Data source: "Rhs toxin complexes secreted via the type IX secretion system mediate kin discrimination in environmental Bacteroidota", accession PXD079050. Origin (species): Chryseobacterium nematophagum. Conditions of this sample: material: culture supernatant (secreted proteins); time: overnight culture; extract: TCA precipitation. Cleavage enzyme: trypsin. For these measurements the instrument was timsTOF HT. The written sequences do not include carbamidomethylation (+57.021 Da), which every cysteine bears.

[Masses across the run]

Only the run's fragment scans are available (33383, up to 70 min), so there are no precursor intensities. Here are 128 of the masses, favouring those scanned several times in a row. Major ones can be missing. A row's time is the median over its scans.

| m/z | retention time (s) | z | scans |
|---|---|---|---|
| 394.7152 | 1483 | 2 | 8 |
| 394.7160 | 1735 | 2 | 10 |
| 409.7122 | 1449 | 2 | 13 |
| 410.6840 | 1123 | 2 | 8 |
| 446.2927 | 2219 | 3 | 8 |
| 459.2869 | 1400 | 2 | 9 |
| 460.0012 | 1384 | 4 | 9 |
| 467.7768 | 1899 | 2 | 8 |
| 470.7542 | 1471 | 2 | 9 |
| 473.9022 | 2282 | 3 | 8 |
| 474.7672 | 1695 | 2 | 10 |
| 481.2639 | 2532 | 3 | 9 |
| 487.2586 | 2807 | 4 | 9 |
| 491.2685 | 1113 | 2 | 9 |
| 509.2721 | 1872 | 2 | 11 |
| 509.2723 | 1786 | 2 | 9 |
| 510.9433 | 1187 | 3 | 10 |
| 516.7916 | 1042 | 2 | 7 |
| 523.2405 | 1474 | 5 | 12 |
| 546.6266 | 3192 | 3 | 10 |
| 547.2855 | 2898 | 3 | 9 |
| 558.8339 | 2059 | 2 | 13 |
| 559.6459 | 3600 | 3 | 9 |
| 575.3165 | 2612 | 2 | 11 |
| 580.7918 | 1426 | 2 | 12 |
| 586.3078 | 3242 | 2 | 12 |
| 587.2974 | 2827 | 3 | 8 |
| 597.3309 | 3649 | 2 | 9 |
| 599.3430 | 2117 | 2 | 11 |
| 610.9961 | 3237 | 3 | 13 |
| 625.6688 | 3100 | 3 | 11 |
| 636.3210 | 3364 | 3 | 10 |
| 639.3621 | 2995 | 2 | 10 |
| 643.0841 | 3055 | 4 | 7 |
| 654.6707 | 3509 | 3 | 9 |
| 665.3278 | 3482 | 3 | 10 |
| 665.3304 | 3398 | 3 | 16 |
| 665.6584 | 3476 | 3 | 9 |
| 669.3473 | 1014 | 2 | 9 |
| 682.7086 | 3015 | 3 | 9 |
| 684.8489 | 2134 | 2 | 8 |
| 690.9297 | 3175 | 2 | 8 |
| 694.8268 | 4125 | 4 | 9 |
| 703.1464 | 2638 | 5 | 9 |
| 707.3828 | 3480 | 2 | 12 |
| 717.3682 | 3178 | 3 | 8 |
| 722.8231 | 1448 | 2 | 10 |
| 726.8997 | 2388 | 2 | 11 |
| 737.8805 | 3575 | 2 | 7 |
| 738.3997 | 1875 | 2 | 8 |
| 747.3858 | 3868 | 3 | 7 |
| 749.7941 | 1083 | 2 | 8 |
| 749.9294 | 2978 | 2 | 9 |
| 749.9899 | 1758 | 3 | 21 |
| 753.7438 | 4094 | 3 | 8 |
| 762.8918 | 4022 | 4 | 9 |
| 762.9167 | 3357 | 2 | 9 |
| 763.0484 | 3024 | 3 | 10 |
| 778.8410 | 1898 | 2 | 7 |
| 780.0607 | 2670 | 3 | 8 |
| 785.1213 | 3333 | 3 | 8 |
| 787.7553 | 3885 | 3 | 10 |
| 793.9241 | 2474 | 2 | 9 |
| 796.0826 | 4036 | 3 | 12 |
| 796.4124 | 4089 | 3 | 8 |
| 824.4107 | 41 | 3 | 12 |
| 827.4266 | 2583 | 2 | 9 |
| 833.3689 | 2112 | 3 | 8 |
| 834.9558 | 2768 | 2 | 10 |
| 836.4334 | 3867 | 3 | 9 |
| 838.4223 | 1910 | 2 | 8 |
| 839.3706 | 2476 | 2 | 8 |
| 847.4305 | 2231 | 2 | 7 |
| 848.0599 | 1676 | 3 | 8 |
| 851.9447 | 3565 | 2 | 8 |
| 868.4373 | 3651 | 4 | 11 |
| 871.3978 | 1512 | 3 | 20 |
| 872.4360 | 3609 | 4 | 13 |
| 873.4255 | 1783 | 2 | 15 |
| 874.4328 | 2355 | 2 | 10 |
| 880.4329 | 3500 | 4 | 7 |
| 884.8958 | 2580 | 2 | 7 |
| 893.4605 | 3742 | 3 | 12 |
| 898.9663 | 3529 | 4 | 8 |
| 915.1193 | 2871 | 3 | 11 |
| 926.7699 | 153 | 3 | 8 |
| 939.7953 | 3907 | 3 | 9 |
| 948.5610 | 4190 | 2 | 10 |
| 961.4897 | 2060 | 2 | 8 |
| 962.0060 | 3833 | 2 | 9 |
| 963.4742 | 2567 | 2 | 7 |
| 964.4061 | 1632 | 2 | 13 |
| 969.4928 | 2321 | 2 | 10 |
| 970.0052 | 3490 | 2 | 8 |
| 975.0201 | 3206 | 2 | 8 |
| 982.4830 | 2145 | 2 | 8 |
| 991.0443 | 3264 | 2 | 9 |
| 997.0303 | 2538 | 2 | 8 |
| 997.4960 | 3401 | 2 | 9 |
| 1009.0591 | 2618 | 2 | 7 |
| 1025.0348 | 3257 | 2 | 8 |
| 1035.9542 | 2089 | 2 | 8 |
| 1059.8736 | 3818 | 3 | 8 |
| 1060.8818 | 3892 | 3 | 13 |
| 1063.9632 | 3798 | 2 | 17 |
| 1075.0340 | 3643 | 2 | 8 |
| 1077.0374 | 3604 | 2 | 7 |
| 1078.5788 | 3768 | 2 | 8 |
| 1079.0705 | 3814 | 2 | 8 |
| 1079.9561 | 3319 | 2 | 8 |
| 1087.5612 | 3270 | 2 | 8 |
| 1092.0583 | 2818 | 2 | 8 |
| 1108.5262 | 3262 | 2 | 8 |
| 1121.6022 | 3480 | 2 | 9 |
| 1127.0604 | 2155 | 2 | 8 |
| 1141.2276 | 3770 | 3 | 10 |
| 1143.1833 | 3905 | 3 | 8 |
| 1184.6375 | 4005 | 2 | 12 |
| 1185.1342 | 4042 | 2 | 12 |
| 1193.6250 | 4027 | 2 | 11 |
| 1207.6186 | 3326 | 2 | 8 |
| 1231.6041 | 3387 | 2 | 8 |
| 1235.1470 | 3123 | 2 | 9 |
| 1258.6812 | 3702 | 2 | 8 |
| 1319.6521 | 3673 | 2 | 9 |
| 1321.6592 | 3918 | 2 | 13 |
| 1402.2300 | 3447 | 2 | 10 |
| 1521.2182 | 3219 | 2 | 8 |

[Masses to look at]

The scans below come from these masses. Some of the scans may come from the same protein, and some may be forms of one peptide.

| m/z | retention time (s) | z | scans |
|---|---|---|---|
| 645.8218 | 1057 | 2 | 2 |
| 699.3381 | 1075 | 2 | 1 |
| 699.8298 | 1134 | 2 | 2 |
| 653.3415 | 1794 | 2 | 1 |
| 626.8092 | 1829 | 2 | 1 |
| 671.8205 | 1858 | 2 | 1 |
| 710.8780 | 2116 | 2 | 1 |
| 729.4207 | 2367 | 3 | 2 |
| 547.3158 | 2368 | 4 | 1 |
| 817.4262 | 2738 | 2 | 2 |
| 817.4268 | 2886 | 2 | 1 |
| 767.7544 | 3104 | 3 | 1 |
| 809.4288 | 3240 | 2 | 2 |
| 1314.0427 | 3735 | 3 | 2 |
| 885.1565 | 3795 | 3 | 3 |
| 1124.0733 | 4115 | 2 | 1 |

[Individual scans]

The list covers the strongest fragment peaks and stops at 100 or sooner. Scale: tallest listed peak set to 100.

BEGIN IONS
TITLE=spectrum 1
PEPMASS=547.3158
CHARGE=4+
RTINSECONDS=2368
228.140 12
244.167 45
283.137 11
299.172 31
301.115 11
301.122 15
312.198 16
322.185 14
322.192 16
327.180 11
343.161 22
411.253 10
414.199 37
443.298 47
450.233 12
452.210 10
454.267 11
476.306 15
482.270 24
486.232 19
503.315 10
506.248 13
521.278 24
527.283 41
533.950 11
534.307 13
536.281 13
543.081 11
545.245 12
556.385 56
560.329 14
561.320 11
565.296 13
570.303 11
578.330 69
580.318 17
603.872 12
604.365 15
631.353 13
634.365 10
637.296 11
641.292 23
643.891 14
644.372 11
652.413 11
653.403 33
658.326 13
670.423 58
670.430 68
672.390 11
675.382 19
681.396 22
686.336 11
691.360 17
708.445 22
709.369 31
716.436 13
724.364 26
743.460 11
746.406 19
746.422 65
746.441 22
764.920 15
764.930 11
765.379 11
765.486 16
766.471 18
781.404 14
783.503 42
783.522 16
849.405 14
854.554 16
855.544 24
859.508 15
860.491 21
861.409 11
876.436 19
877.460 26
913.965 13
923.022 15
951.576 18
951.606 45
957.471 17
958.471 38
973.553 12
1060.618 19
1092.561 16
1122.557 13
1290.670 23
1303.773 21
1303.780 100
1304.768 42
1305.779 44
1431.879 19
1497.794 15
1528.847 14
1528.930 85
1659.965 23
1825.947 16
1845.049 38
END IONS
Suggested sequence: IDLNAMPKPGPTPAINIAKPK, 0.99
Matched peaks:
* 244.167 = y2
* 443.298 = y4
* 556.385 = y5
* 670.423 = y6
* 783.503 = y7
* 854.554 = y8
* 951.606 = y9
* 476.306 = y9^2+
* 603.872 = y12^2+
* 1303.773 = y13
* 1431.879 = y14
* 716.436 = y14^2+
* 1528.930 = y15
* 1659.965 = y16
* 1845.049 = y18
* 923.022 = y18^2+
* 527.283 = b5
* 658.326 = b6
* 653.403 = y6-NH3
* 766.471 = y7-NH3
* 641.292 = b6-NH3
* 299.172 = int(LNA)
* 343.161 = int(DLN)
* 414.199 = int(DLNA)
* 450.233 = int(PGPTP)
* 521.278 = int(PGPTPA)
* 578.330 = int(PKPGPT)

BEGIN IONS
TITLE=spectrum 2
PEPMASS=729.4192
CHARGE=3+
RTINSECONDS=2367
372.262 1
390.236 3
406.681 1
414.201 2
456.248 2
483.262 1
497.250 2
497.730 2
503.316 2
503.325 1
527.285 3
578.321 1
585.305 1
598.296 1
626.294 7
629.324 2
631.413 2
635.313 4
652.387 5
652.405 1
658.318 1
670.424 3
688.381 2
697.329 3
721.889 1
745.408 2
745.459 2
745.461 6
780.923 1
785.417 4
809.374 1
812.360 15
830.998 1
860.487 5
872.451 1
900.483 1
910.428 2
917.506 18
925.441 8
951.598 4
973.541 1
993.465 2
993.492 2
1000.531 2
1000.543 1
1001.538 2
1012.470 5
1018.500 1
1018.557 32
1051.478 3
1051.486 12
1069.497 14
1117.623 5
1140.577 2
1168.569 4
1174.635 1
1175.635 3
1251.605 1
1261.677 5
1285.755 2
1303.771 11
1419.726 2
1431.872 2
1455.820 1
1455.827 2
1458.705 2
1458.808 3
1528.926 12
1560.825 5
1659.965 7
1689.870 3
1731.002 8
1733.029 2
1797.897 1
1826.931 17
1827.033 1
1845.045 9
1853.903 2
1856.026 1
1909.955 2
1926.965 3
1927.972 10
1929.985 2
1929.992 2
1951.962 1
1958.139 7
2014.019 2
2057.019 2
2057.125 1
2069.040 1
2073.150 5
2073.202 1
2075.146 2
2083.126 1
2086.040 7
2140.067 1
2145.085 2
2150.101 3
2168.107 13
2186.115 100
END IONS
Same neutral mass as scan 1, in a different charge state and at about the same time. Recurring here: that scan's b6, y6, y9, y13, y14, y15, y16 and y18.
Suggested sequence: IDLNAMPKPGPTPAINIAKPK, 0.99
Matched peaks:
* 372.262 = y3
* 670.424 = y6
* 951.598 = y9
* 1303.771 = y13
* 652.387 = y13^2+
* 1431.872 = y14
* 1528.926 = y15
* 1659.965 = y16
* 1731.002 = y17
* 1845.045 = y18
* 1958.139 = y19
* 2073.150 = y20
* 456.248 = b4
* 527.285 = b5
* 658.318 = b6
* 1285.755 = y13-H2O
* 1827.033 = y18-H2O

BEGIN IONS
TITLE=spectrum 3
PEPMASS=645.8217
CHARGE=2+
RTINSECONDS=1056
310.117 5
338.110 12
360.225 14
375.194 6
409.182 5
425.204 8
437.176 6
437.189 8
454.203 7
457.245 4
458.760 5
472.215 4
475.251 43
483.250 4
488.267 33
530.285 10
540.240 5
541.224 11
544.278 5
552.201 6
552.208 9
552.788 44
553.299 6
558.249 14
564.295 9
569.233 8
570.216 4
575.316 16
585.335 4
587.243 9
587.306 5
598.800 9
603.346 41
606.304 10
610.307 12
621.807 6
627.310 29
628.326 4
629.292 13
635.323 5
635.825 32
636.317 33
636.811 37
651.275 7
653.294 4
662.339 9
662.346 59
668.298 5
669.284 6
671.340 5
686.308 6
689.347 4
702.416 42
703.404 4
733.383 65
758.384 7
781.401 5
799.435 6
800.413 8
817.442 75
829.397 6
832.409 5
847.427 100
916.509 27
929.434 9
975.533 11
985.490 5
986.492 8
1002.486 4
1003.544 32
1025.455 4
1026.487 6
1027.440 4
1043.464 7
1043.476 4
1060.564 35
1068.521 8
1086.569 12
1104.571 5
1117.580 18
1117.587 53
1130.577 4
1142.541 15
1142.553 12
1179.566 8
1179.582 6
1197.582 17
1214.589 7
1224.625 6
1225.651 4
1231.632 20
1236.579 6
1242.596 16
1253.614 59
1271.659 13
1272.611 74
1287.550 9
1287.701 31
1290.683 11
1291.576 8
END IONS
Suggested sequence: ADEKNASSIAER, 0.99
Matched peaks:
* 375.194 = y3
* 575.316 = y5
* 662.346 = y6
* 733.383 = y7
* 847.427 = y8
* 975.533 = y9
* 488.267 = y9^2+
* 1104.571 = y10
* 552.788 = y10^2+
* 610.307 = y11^2+
* 558.249 = b5
* 629.292 = b6
* 1086.569 = y10-H2O
* 544.278 = y10-NH3^2+
* 540.240 = b5-H2O
* 541.224 = b5-NH3
* 636.811 = precursor-H2O^2+
Apparently also in the isolation window: GNGGSVDVKDNVK, charge 2, m/z 644.83; its peaks: y3 360.225, b6 472.215, y4 475.251, b7 587.243, y5 603.346, b8 686.308, y6 702.416, y7 817.442, y8 916.509, b10 929.434, y9 1003.544, b11 1043.476, y10 1060.564, y11 1117.587, b12 1142.541, y12 1231.632

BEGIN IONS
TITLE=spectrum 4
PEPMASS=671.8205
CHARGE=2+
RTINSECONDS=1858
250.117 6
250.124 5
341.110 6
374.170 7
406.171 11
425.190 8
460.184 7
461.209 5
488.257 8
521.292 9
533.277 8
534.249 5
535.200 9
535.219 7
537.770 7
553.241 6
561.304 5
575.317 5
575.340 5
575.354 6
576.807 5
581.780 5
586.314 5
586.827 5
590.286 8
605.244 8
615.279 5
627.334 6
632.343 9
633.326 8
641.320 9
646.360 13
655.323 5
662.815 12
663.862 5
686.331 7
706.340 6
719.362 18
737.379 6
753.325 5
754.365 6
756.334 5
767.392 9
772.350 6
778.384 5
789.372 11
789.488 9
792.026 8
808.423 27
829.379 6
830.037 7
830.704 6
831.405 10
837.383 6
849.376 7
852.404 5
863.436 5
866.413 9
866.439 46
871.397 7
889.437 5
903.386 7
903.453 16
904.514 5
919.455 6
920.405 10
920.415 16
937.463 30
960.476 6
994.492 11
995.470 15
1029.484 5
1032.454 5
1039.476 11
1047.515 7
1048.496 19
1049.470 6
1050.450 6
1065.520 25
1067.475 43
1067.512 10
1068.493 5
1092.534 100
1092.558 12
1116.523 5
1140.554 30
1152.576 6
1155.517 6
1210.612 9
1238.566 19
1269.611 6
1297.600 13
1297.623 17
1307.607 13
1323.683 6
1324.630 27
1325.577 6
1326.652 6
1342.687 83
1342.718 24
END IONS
Suggested sequence: YSPEFSAEASVR, 0.99
Matched peaks:
* 561.304 = y5
* 632.343 = y6
* 719.362 = y7
* 866.439 = y8
* 995.470 = y9
* 1092.534 = y10
* 590.286 = y11^2+
* 537.770 = y10-H2O^2+
* 581.780 = y11-NH3^2+
* 662.815 = precursor-H2O^2+

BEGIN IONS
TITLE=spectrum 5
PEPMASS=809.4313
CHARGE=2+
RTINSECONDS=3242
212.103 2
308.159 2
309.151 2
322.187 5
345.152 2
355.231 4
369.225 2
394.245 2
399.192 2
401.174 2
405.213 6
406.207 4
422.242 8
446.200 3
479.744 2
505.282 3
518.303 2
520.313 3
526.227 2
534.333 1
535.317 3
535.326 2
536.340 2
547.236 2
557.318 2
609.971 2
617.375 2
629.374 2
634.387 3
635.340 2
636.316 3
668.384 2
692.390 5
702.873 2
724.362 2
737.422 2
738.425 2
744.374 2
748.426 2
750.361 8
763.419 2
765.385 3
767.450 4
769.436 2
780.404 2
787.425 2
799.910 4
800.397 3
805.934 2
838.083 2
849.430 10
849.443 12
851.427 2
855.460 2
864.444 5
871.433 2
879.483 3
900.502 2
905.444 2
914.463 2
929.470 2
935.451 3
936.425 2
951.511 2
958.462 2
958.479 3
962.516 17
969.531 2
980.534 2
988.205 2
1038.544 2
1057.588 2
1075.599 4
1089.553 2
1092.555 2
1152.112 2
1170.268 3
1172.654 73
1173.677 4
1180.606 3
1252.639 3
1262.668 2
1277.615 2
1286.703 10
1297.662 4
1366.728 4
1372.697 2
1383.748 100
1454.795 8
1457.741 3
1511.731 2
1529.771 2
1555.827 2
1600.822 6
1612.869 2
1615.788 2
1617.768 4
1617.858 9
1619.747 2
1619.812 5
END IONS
Suggested sequence: YAPNPLLVNMVMAGK, 0.99
Matched peaks:
* 406.207 = y4
* 505.282 = y5
* 636.316 = y6
* 750.361 = y7
* 849.430 = y8
* 962.516 = y9
* 1075.599 = y10
* 1172.654 = y11
* 1286.703 = y12
* 1383.748 = y13
* 692.390 = y13^2+
* 1454.795 = y14
* 446.200 = b4
* 769.436 = b7
* 635.340 = y12-NH3^2+
* 1366.728 = y13-NH3
* 526.227 = b5-NH3
* 1617.858 = precursor
* 212.103 = int(PN)
* 422.242 = int(PNPL)
* 535.326 = int(PNPLL)
* 668.384 = int(PLLVNM)

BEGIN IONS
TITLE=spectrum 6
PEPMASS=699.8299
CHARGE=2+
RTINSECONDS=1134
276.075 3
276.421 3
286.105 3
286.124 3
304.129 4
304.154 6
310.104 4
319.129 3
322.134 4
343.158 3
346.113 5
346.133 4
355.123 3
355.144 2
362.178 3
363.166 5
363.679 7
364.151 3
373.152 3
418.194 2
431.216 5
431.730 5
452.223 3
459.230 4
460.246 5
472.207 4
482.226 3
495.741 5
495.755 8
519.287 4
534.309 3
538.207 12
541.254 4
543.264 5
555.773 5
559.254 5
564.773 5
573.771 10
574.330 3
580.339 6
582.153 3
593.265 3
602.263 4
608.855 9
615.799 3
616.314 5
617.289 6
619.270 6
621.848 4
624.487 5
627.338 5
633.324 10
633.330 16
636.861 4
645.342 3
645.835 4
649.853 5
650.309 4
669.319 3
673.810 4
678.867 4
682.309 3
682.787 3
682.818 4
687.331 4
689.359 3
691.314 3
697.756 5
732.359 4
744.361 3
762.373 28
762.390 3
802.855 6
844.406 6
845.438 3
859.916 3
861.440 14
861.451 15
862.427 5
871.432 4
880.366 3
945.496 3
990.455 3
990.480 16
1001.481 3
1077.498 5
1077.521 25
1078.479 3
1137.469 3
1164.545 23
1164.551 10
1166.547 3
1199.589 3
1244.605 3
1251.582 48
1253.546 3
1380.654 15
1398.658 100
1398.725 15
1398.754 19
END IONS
Suggested sequence: FSSSEVQ(deam)NSKER, 0.98
Matched peaks:
* 519.287 = y4
* 633.330 = y5
* 762.373 = y6
* 861.440 = y7
* 990.480 = y8
* 495.741 = y8^2+
* 1077.521 = y9
* 1164.551 = y10
* 1251.582 = y11
* 322.134 = b3
* 538.207 = b5
* 880.366 = b8
* 616.314 = y5-NH3
* 744.361 = y6-H2O
* 844.406 = y7-NH3
* 573.771 = y10-H2O^2+
* 617.289 = y11-H2O^2+
* 304.129 = b3-H2O
* 619.270 = b6-H2O
* 1077.498 = b10-H2O
* 1078.479 = b10-NH3
* 691.314 = precursor-NH3^2+
* 343.158 = int(VQ(deam)N)

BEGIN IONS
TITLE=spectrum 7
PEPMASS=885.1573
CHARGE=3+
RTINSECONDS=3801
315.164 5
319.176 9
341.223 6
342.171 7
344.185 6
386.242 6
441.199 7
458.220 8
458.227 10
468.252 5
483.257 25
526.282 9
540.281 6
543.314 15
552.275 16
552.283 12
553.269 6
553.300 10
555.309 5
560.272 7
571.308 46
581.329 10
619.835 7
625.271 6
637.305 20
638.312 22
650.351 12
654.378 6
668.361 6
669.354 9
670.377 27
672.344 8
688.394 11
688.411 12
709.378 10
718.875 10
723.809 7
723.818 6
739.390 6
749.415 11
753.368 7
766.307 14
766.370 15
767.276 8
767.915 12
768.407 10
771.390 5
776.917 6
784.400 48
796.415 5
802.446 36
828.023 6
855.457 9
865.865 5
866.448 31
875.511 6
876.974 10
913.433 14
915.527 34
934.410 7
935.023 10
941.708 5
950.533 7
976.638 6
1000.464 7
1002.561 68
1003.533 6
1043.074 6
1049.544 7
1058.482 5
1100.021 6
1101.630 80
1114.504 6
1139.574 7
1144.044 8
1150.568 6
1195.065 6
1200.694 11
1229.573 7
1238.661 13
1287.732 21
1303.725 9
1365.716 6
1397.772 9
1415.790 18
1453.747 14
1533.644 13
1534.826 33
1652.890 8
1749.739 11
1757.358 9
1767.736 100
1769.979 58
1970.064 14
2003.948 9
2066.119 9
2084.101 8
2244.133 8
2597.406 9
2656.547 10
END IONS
Suggested sequence: TEINIVDVPSAVQSVVSLNNINSLK, 0.99
Matched peaks:
* 688.394 = y6
* 802.446 = y7
* 915.527 = y8
* 1002.561 = y9
* 1101.630 = y10
* 1200.694 = y11
* 1287.732 = y12
* 1415.790 = y13
* 1769.979 = y17
* 935.023 = y18^2+
* 344.185 = b3
* 458.227 = b4
* 571.308 = b5
* 670.377 = b6
* 1238.661 = b12
* 1453.747 = b14
* 1397.772 = y13-H2O
* 749.415 = y14-NH3^2+
* 876.974 = y17-NH3^2+
* 2066.119 = y20-NH3
* 441.199 = b4-NH3
* 553.300 = b5-H2O
* 1534.826 = b15-H2O
* 543.314 = a5
* 315.164 = int(VQS)
* 483.257 = int(PSAVQ)

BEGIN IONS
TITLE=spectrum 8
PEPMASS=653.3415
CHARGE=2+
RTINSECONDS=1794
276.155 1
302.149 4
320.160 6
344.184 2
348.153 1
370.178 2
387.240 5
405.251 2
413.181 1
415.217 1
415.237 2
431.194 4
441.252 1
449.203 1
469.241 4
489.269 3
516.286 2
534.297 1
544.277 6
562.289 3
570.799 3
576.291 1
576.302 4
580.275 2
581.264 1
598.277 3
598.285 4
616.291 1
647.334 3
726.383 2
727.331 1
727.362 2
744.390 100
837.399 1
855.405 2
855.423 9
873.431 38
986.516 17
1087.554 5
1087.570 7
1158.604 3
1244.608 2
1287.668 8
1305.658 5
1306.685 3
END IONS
Suggested sequence: FATIEPASNVEK, 0.99
Matched peaks:
* 276.155 = y2
* 489.269 = y4
* 576.302 = y5
* 647.334 = y6
* 744.390 = y7
* 873.431 = y8
* 986.516 = y9
* 1087.570 = y10
* 1158.604 = y11
* 320.160 = b3
* 562.289 = b5
* 726.383 = y7-H2O
* 727.362 = y7-NH3
* 855.423 = y8-H2O
* 570.799 = y11-H2O^2+
* 302.149 = b3-H2O
* 415.237 = b4-H2O
* 534.297 = a5
* 344.184 = int(TIE)
* 415.217 = int(ATIE)
* 469.241 = int(PASNV)
* 598.285 = int(PASNVE)

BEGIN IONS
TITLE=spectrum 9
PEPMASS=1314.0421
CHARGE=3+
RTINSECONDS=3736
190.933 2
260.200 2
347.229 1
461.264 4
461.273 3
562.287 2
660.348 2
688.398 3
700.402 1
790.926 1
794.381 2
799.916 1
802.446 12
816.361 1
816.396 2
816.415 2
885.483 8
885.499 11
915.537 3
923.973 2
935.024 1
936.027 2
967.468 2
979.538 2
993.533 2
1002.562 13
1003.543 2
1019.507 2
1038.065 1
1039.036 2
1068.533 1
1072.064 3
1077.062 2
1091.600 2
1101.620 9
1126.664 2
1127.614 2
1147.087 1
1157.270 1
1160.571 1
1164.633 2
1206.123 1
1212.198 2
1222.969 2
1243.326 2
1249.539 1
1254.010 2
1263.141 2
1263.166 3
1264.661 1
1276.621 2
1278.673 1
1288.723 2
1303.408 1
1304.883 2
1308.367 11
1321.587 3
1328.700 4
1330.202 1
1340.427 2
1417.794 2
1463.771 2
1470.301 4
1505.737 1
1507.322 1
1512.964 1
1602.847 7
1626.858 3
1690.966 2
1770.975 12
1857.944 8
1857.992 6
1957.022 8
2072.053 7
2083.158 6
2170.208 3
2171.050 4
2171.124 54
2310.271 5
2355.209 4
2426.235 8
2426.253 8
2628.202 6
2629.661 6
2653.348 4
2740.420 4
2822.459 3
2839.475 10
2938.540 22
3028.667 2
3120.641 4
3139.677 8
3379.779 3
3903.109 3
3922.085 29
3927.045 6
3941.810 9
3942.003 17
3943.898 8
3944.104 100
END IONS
Compared with scan 7, the neutral mass is about 1286.65 Da heavier. Shared peaks include that scan's y6, y7, y8, y9, y10 and y18^2+. Moved by the same mass: scan 7's b5 to 1857.944 (b17 here), b6 to 1957.022 (b18 here), b14 to 2740.420 (b26 here).
Suggested sequence: FATIEPASNVEKTEINIVDVPSAVQSVVSLNNINSLK, 0.99
Matched peaks:
* 260.200 = y2
* 347.229 = y3
* 461.273 = y4
* 688.398 = y6
* 802.446 = y7
* 915.537 = y8
* 1002.562 = y9
* 1101.620 = y10
* 885.499 = y17^2+
* 935.024 = y18^2+
* 2083.158 = y20
* 2310.271 = y22
* 1212.198 = y23^2+
* 562.287 = b5
* 1857.944 = b17
* 1957.022 = b18
* 2072.053 = b19
* 2171.124 = b20
* 2355.209 = b22
* 2426.253 = b23
* 1263.166 = b24^2+
* 2653.348 = b25
* 2740.420 = b26
* 2839.475 = b27
* 2938.540 = b28
* 1626.858 = b31^2+
* 1077.062 = b20-H2O^2+
* 2822.459 = b27-NH3
* 3120.641 = b30-H2O
* 1308.367 = precursor-NH3^3+

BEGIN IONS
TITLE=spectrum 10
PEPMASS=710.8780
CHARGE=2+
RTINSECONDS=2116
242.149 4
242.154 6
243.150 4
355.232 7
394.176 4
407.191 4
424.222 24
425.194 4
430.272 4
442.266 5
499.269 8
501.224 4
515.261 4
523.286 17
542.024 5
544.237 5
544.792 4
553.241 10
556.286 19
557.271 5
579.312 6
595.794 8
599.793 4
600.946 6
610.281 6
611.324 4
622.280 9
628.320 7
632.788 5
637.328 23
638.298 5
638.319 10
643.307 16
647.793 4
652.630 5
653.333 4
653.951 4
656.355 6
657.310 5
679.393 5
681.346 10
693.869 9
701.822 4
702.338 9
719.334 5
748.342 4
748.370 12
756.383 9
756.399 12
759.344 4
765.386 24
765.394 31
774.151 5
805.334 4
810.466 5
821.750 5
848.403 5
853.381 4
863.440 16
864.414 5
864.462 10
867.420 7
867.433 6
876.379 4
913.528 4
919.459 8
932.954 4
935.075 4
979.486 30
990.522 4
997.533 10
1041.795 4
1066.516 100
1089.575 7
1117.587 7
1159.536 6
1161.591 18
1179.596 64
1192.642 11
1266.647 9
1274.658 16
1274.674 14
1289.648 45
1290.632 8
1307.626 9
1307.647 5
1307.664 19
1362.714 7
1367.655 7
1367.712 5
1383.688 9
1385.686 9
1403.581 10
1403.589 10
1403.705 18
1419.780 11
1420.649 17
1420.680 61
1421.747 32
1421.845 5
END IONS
Suggested sequence: IQLSDVQNVYNK, 0.99
Matched peaks:
* 424.222 = y3
* 523.286 = y4
* 637.328 = y5
* 765.386 = y6
* 864.462 = y7
* 979.486 = y8
* 1066.516 = y9
* 1179.596 = y10
* 1307.664 = y11
* 242.149 = b2
* 355.232 = b3
* 442.266 = b4
* 656.355 = b6
* 997.533 = b9
* 1274.658 = b11
* 407.191 = y3-NH3
* 748.370 = y6-NH3
* 1161.591 = y10-H2O
* 1289.648 = y11-H2O
* 1290.632 = y11-NH3

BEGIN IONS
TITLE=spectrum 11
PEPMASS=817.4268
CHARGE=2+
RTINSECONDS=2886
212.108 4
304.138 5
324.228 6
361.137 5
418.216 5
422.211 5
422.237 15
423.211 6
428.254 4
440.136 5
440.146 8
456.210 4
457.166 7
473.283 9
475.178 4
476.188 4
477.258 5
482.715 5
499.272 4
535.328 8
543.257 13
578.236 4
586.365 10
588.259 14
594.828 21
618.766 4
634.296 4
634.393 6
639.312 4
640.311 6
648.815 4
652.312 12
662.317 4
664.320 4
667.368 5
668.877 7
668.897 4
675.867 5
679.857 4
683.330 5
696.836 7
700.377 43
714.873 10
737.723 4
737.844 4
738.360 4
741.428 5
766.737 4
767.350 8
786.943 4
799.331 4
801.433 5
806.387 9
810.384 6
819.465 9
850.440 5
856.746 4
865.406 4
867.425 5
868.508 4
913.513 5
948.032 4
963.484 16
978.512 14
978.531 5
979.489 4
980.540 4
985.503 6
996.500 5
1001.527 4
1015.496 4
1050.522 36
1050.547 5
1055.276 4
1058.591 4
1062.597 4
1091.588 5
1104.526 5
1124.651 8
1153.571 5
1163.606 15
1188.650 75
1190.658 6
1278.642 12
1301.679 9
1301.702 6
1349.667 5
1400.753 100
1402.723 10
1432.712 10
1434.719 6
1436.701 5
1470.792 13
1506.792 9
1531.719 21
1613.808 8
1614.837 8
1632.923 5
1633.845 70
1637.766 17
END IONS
Relative to scan 5, this peptide measures about 15.99 Da heavier. Moved by the same mass, divided by the ion's charge: scan 5's y6 to 652.312, y9 to 978.512, y10 to 1091.588, y11 to 1188.650, y13^2+ to 700.377.
Suggested sequence: YAPNPLLVNMVM(ox)AGK, 0.95
Matched peaks:
* 422.211 = y4
* 652.312 = y6
* 978.512 = y9
* 1091.588 = y10
* 1188.650 = y11
* 594.828 = y11^2+
* 700.377 = y13^2+
* 1470.792 = y14
* 543.257 = b5
* 868.508 = b8
* 801.433 = y8-CH4SO
* 1124.651 = y11-CH4SO
* 639.312 = b6-NH3
* 1633.845 = precursor
* 324.228 = int(PLL)
* 422.237 = int(PNPL)
* 535.328 = int(PNPLL)
* 634.393 = int(PNPLLV)

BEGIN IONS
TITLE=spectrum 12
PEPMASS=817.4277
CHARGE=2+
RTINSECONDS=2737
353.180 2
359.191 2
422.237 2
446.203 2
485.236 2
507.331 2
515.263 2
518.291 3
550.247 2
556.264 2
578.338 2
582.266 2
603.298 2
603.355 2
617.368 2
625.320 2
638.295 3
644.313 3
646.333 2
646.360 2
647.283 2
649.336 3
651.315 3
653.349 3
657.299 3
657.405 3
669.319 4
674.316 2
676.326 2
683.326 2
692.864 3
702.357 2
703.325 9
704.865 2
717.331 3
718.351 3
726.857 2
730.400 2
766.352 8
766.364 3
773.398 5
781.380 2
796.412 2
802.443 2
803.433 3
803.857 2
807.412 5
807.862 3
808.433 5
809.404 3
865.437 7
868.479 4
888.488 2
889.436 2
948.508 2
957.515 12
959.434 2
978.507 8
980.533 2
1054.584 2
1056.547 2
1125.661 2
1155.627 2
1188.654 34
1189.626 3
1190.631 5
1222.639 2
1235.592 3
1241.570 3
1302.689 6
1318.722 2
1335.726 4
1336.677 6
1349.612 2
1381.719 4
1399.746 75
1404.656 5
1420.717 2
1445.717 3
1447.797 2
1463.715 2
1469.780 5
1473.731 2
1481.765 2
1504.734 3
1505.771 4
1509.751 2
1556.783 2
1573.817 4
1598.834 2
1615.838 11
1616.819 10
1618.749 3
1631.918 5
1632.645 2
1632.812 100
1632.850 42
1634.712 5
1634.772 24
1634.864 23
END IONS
Compared with scan 5, the neutral mass is about 15.99 Da heavier. Recurring here: scan 5's b4. Shifted by that mass: that scan's y7 to 766.364, y8 to 865.437, y9 to 978.507, y11 to 1188.654, y12 to 1302.689.
Suggested sequence: YAPNPLLVNM(ox)VMAGK, 0.65 or YAPNPLLVNMVM(ox)AGK, 0.25
Matched peaks (first sequence):
* 766.364 = y7
* 865.437 = y8
* 978.507 = y9
* 1188.654 = y11
* 1302.689 = y12
* 1399.746 = y13
* 446.203 = b4
* 868.479 = b8
* 702.357 = y7-CH4SO
* 808.433 = precursor-H2O^2+
* 422.237 = int(PNPL)

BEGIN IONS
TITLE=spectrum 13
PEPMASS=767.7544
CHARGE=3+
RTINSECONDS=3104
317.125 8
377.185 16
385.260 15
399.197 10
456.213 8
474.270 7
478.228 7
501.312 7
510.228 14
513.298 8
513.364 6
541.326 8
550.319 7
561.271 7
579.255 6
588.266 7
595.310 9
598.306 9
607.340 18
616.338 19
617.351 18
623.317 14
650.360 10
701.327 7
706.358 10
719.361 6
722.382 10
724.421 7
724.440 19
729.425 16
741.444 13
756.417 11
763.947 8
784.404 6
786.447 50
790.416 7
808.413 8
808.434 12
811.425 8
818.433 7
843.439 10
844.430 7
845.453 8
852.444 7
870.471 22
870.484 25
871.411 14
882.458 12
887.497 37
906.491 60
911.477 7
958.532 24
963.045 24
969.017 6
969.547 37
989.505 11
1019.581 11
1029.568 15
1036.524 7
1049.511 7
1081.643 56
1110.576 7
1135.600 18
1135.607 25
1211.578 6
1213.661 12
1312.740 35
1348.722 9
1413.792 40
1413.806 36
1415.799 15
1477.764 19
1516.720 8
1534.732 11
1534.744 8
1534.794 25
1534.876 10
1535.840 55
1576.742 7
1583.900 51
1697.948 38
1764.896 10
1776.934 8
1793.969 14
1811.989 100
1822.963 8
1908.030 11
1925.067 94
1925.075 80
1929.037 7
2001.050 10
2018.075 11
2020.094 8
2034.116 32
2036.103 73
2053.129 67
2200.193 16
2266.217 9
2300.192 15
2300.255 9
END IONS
Suggested sequence: TFQLNNGLTVMIVENNKLPR, 0.99
Matched peaks:
* 385.260 = y3
* 741.444 = y6
* 870.484 = y7
* 969.547 = y8
* 1213.661 = y10
* 607.340 = y10^2+
* 1312.740 = y11
* 1413.792 = y12
* 763.947 = y13^2+
* 1583.900 = y14
* 1697.948 = y15
* 1811.989 = y16
* 906.491 = y16^2+
* 1925.067 = y17
* 963.045 = y17^2+
* 2053.129 = y18
* 2200.193 = y19
* 377.185 = b3
* 989.505 = b9
* 724.421 = y6-NH3
* 1793.969 = y16-H2O
* 1908.030 = y17-NH3
* 2036.103 = y18-NH3
* 701.327 = b6-NH3
* 399.197 = int(LNNG)

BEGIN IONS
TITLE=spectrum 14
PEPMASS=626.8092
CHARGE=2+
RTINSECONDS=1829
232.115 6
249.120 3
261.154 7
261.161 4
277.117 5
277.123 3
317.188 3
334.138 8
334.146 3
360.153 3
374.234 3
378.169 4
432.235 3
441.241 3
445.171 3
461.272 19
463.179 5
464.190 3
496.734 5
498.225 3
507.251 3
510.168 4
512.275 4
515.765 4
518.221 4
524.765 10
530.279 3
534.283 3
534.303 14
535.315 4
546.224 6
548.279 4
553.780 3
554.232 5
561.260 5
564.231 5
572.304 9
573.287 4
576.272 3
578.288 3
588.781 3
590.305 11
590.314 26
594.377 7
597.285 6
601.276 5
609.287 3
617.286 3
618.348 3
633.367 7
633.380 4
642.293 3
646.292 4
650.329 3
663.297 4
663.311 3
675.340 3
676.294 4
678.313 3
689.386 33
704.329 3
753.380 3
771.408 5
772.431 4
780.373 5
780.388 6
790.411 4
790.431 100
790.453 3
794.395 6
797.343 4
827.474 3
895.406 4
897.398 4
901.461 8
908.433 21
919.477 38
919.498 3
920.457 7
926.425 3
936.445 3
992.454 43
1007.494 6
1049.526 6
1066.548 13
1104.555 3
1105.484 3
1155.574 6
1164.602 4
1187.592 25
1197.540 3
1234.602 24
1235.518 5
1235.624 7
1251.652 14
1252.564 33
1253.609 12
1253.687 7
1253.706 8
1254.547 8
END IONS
Suggested sequence: GEFETVESINK, 0.99
Matched peaks:
* 261.154 = y2
* 374.234 = y3
* 461.272 = y4
* 590.314 = y5
* 689.386 = y6
* 790.431 = y7
* 919.477 = y8
* 1066.548 = y9
* 334.138 = b3
* 463.179 = b4
* 564.231 = b5
* 663.297 = b6
* 992.454 = b9
* 572.304 = y5-H2O
* 573.287 = y5-NH3
* 772.431 = y7-H2O
* 901.461 = y8-H2O
* 1049.526 = y9-NH3
* 524.765 = y9-H2O^2+
* 445.171 = b4-H2O
* 546.224 = b5-H2O
* 277.117 = int(EF)
* 360.153 = int(FET-H2O)
* 378.169 = int(FET)

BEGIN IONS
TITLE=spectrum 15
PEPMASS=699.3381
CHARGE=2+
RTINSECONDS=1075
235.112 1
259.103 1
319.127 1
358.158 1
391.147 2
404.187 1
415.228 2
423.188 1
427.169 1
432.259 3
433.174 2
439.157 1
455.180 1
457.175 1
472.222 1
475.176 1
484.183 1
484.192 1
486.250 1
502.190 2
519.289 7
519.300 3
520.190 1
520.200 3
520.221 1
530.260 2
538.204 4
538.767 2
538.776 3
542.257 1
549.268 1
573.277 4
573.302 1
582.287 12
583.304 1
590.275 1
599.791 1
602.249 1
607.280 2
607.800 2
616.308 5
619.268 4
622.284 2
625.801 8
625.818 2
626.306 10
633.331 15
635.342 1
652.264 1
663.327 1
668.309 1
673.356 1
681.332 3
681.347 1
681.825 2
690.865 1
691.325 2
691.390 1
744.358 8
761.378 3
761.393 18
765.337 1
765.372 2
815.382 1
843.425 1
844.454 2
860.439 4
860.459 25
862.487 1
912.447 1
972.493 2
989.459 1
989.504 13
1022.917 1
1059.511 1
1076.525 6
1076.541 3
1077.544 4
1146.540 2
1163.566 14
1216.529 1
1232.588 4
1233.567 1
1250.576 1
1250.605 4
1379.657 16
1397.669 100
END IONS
Relative to scan 6, this peptide measures about 0.98 Da lighter. Recurring here: scan 6's y4 and y5. Shifted by that mass: that scan's y6 to 761.393, y7 to 860.459, y8 to 989.504, y9 to 1076.541, y10 to 1163.566.
Suggested sequence: FSSSEVQNSKER, 0.99
Matched peaks:
* 432.259 = y3
* 519.289 = y4
* 633.331 = y5
* 761.393 = y6
* 860.459 = y7
* 989.504 = y8
* 1076.541 = y9
* 538.767 = y9^2+
* 1163.566 = y10
* 582.287 = y10^2+
* 1250.605 = y11
* 625.801 = y11^2+
* 235.112 = b2
* 765.337 = b7
* 415.228 = y3-NH3
* 616.308 = y5-NH3
* 744.358 = y6-NH3
* 843.425 = y7-NH3
* 972.493 = y8-NH3
* 486.250 = y8-H2O^2+
* 1059.511 = y9-NH3
* 530.260 = y9-NH3^2+
* 1146.540 = y10-NH3
* 573.277 = y10-H2O^2+
* 1232.588 = y11-H2O
* 1233.567 = y11-NH3
* 520.200 = b5-H2O
* 619.268 = b6-H2O
* 1397.669 = precursor
* 391.147 = int(SSSE)
* 626.306 = y11^2+ 13C

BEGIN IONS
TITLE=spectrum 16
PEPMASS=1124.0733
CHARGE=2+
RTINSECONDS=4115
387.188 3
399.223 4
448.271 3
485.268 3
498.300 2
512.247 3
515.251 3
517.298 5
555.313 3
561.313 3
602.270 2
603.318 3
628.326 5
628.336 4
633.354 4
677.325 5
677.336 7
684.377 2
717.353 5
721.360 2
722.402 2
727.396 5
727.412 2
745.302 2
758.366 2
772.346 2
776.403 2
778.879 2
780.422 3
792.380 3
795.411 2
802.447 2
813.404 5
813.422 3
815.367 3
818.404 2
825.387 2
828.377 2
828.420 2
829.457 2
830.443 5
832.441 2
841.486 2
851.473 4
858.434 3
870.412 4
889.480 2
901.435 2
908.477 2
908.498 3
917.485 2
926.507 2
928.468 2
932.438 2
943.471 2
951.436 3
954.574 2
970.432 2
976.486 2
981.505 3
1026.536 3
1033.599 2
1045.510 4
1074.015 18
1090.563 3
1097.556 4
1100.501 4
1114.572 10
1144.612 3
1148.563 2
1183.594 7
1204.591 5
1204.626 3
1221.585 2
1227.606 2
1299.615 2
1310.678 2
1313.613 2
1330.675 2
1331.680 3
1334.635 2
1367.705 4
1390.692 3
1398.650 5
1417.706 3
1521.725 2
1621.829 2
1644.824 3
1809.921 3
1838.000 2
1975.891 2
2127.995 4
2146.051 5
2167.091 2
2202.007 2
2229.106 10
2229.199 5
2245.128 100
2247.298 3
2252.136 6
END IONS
Suggested sequence: VDFLGANLSFSSTGAFANTLSK, 0.90
Matched peaks:
* 448.271 = y4
* 633.354 = y6
* 780.422 = y7
* 851.473 = y8
* 908.477 = y9
* 1183.594 = y12
* 1330.675 = y13
* 1417.706 = y14
* 1644.824 = y16
* 858.434 = y17^2+
* 943.471 = y19^2+
* 603.318 = b6
* 717.353 = b7
* 830.443 = b8
* 917.485 = b9
* 1313.613 = y13-NH3
* 813.422 = b8-NH3
* 1221.585 = b12-NH3
* 802.447 = a8
* 889.480 = a9
* 1331.680 = y13 13C

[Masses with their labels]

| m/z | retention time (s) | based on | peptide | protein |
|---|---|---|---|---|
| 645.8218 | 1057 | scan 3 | ADEKNASSIAER | Insulinase family protein (A0A3M7L815) |
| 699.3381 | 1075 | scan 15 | FSSSEVQNSKER | Insulinase family protein (A0A3M7L815) |
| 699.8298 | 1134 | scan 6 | FSSSEVQ(deam)NSKER | Insulinase family protein (A0A3M7L815) |
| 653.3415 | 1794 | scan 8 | FATIEPASNVEK | Insulinase family protein (A0A3M7L815) |
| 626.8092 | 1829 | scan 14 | GEFETVESINK | Insulinase family protein (A0A3M7L815) |
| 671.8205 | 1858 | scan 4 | YSPEFSAEASVR | Insulinase family protein (A0A3M7L815) |
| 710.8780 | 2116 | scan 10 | IQLSDVQNVYNK | Insulinase family protein (A0A3M7L815) |
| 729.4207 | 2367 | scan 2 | IDLNAMPKPGPTPAINIAKPK | Insulinase family protein (A0A3M7L815) |
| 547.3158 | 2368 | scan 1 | IDLNAMPKPGPTPAINIAKPK | Insulinase family protein (A0A3M7L815) |
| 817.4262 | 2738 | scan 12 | YAPNPLLVNM(ox)VMAGK (site uncertain) | 3-hydroxybutyryl-CoA dehydrogenase (A0A3M7THE1) |
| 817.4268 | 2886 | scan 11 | YAPNPLLVNMVM(ox)AGK | 3-hydroxybutyryl-CoA dehydrogenase (A0A3M7THE1) |
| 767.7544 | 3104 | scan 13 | TFQLNNGLTVMIVENNKLPR | Insulinase family protein (A0A3M7L815) |
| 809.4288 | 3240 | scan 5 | YAPNPLLVNMVMAGK | 3-hydroxybutyryl-CoA dehydrogenase (A0A3M7THE1) |
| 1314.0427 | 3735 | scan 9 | FATIEPASNVEKTEINIVDVPSAVQSVVSLNNINSLK | Insulinase family protein (A0A3M7L815) |
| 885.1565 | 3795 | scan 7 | TEINIVDVPSAVQSVVSLNNINSLK | Insulinase family protein (A0A3M7L815) |
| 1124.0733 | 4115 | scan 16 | VDFLGANLSFSSTGAFANTLSK | Insulinase family protein (A0A3M7L815) |

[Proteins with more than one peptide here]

- Scans 1, 2, 3, 4, 6, 7, 8, 9, 10, 13, 14, 15 and 16: 11 peptides of Insulinase family protein (D1632_15190, A0A3M7L815). These scans cover residues 23-63, 107-128, 146-157, 164-175, 189-211, 249-285 and 332-343 of its 677 residues.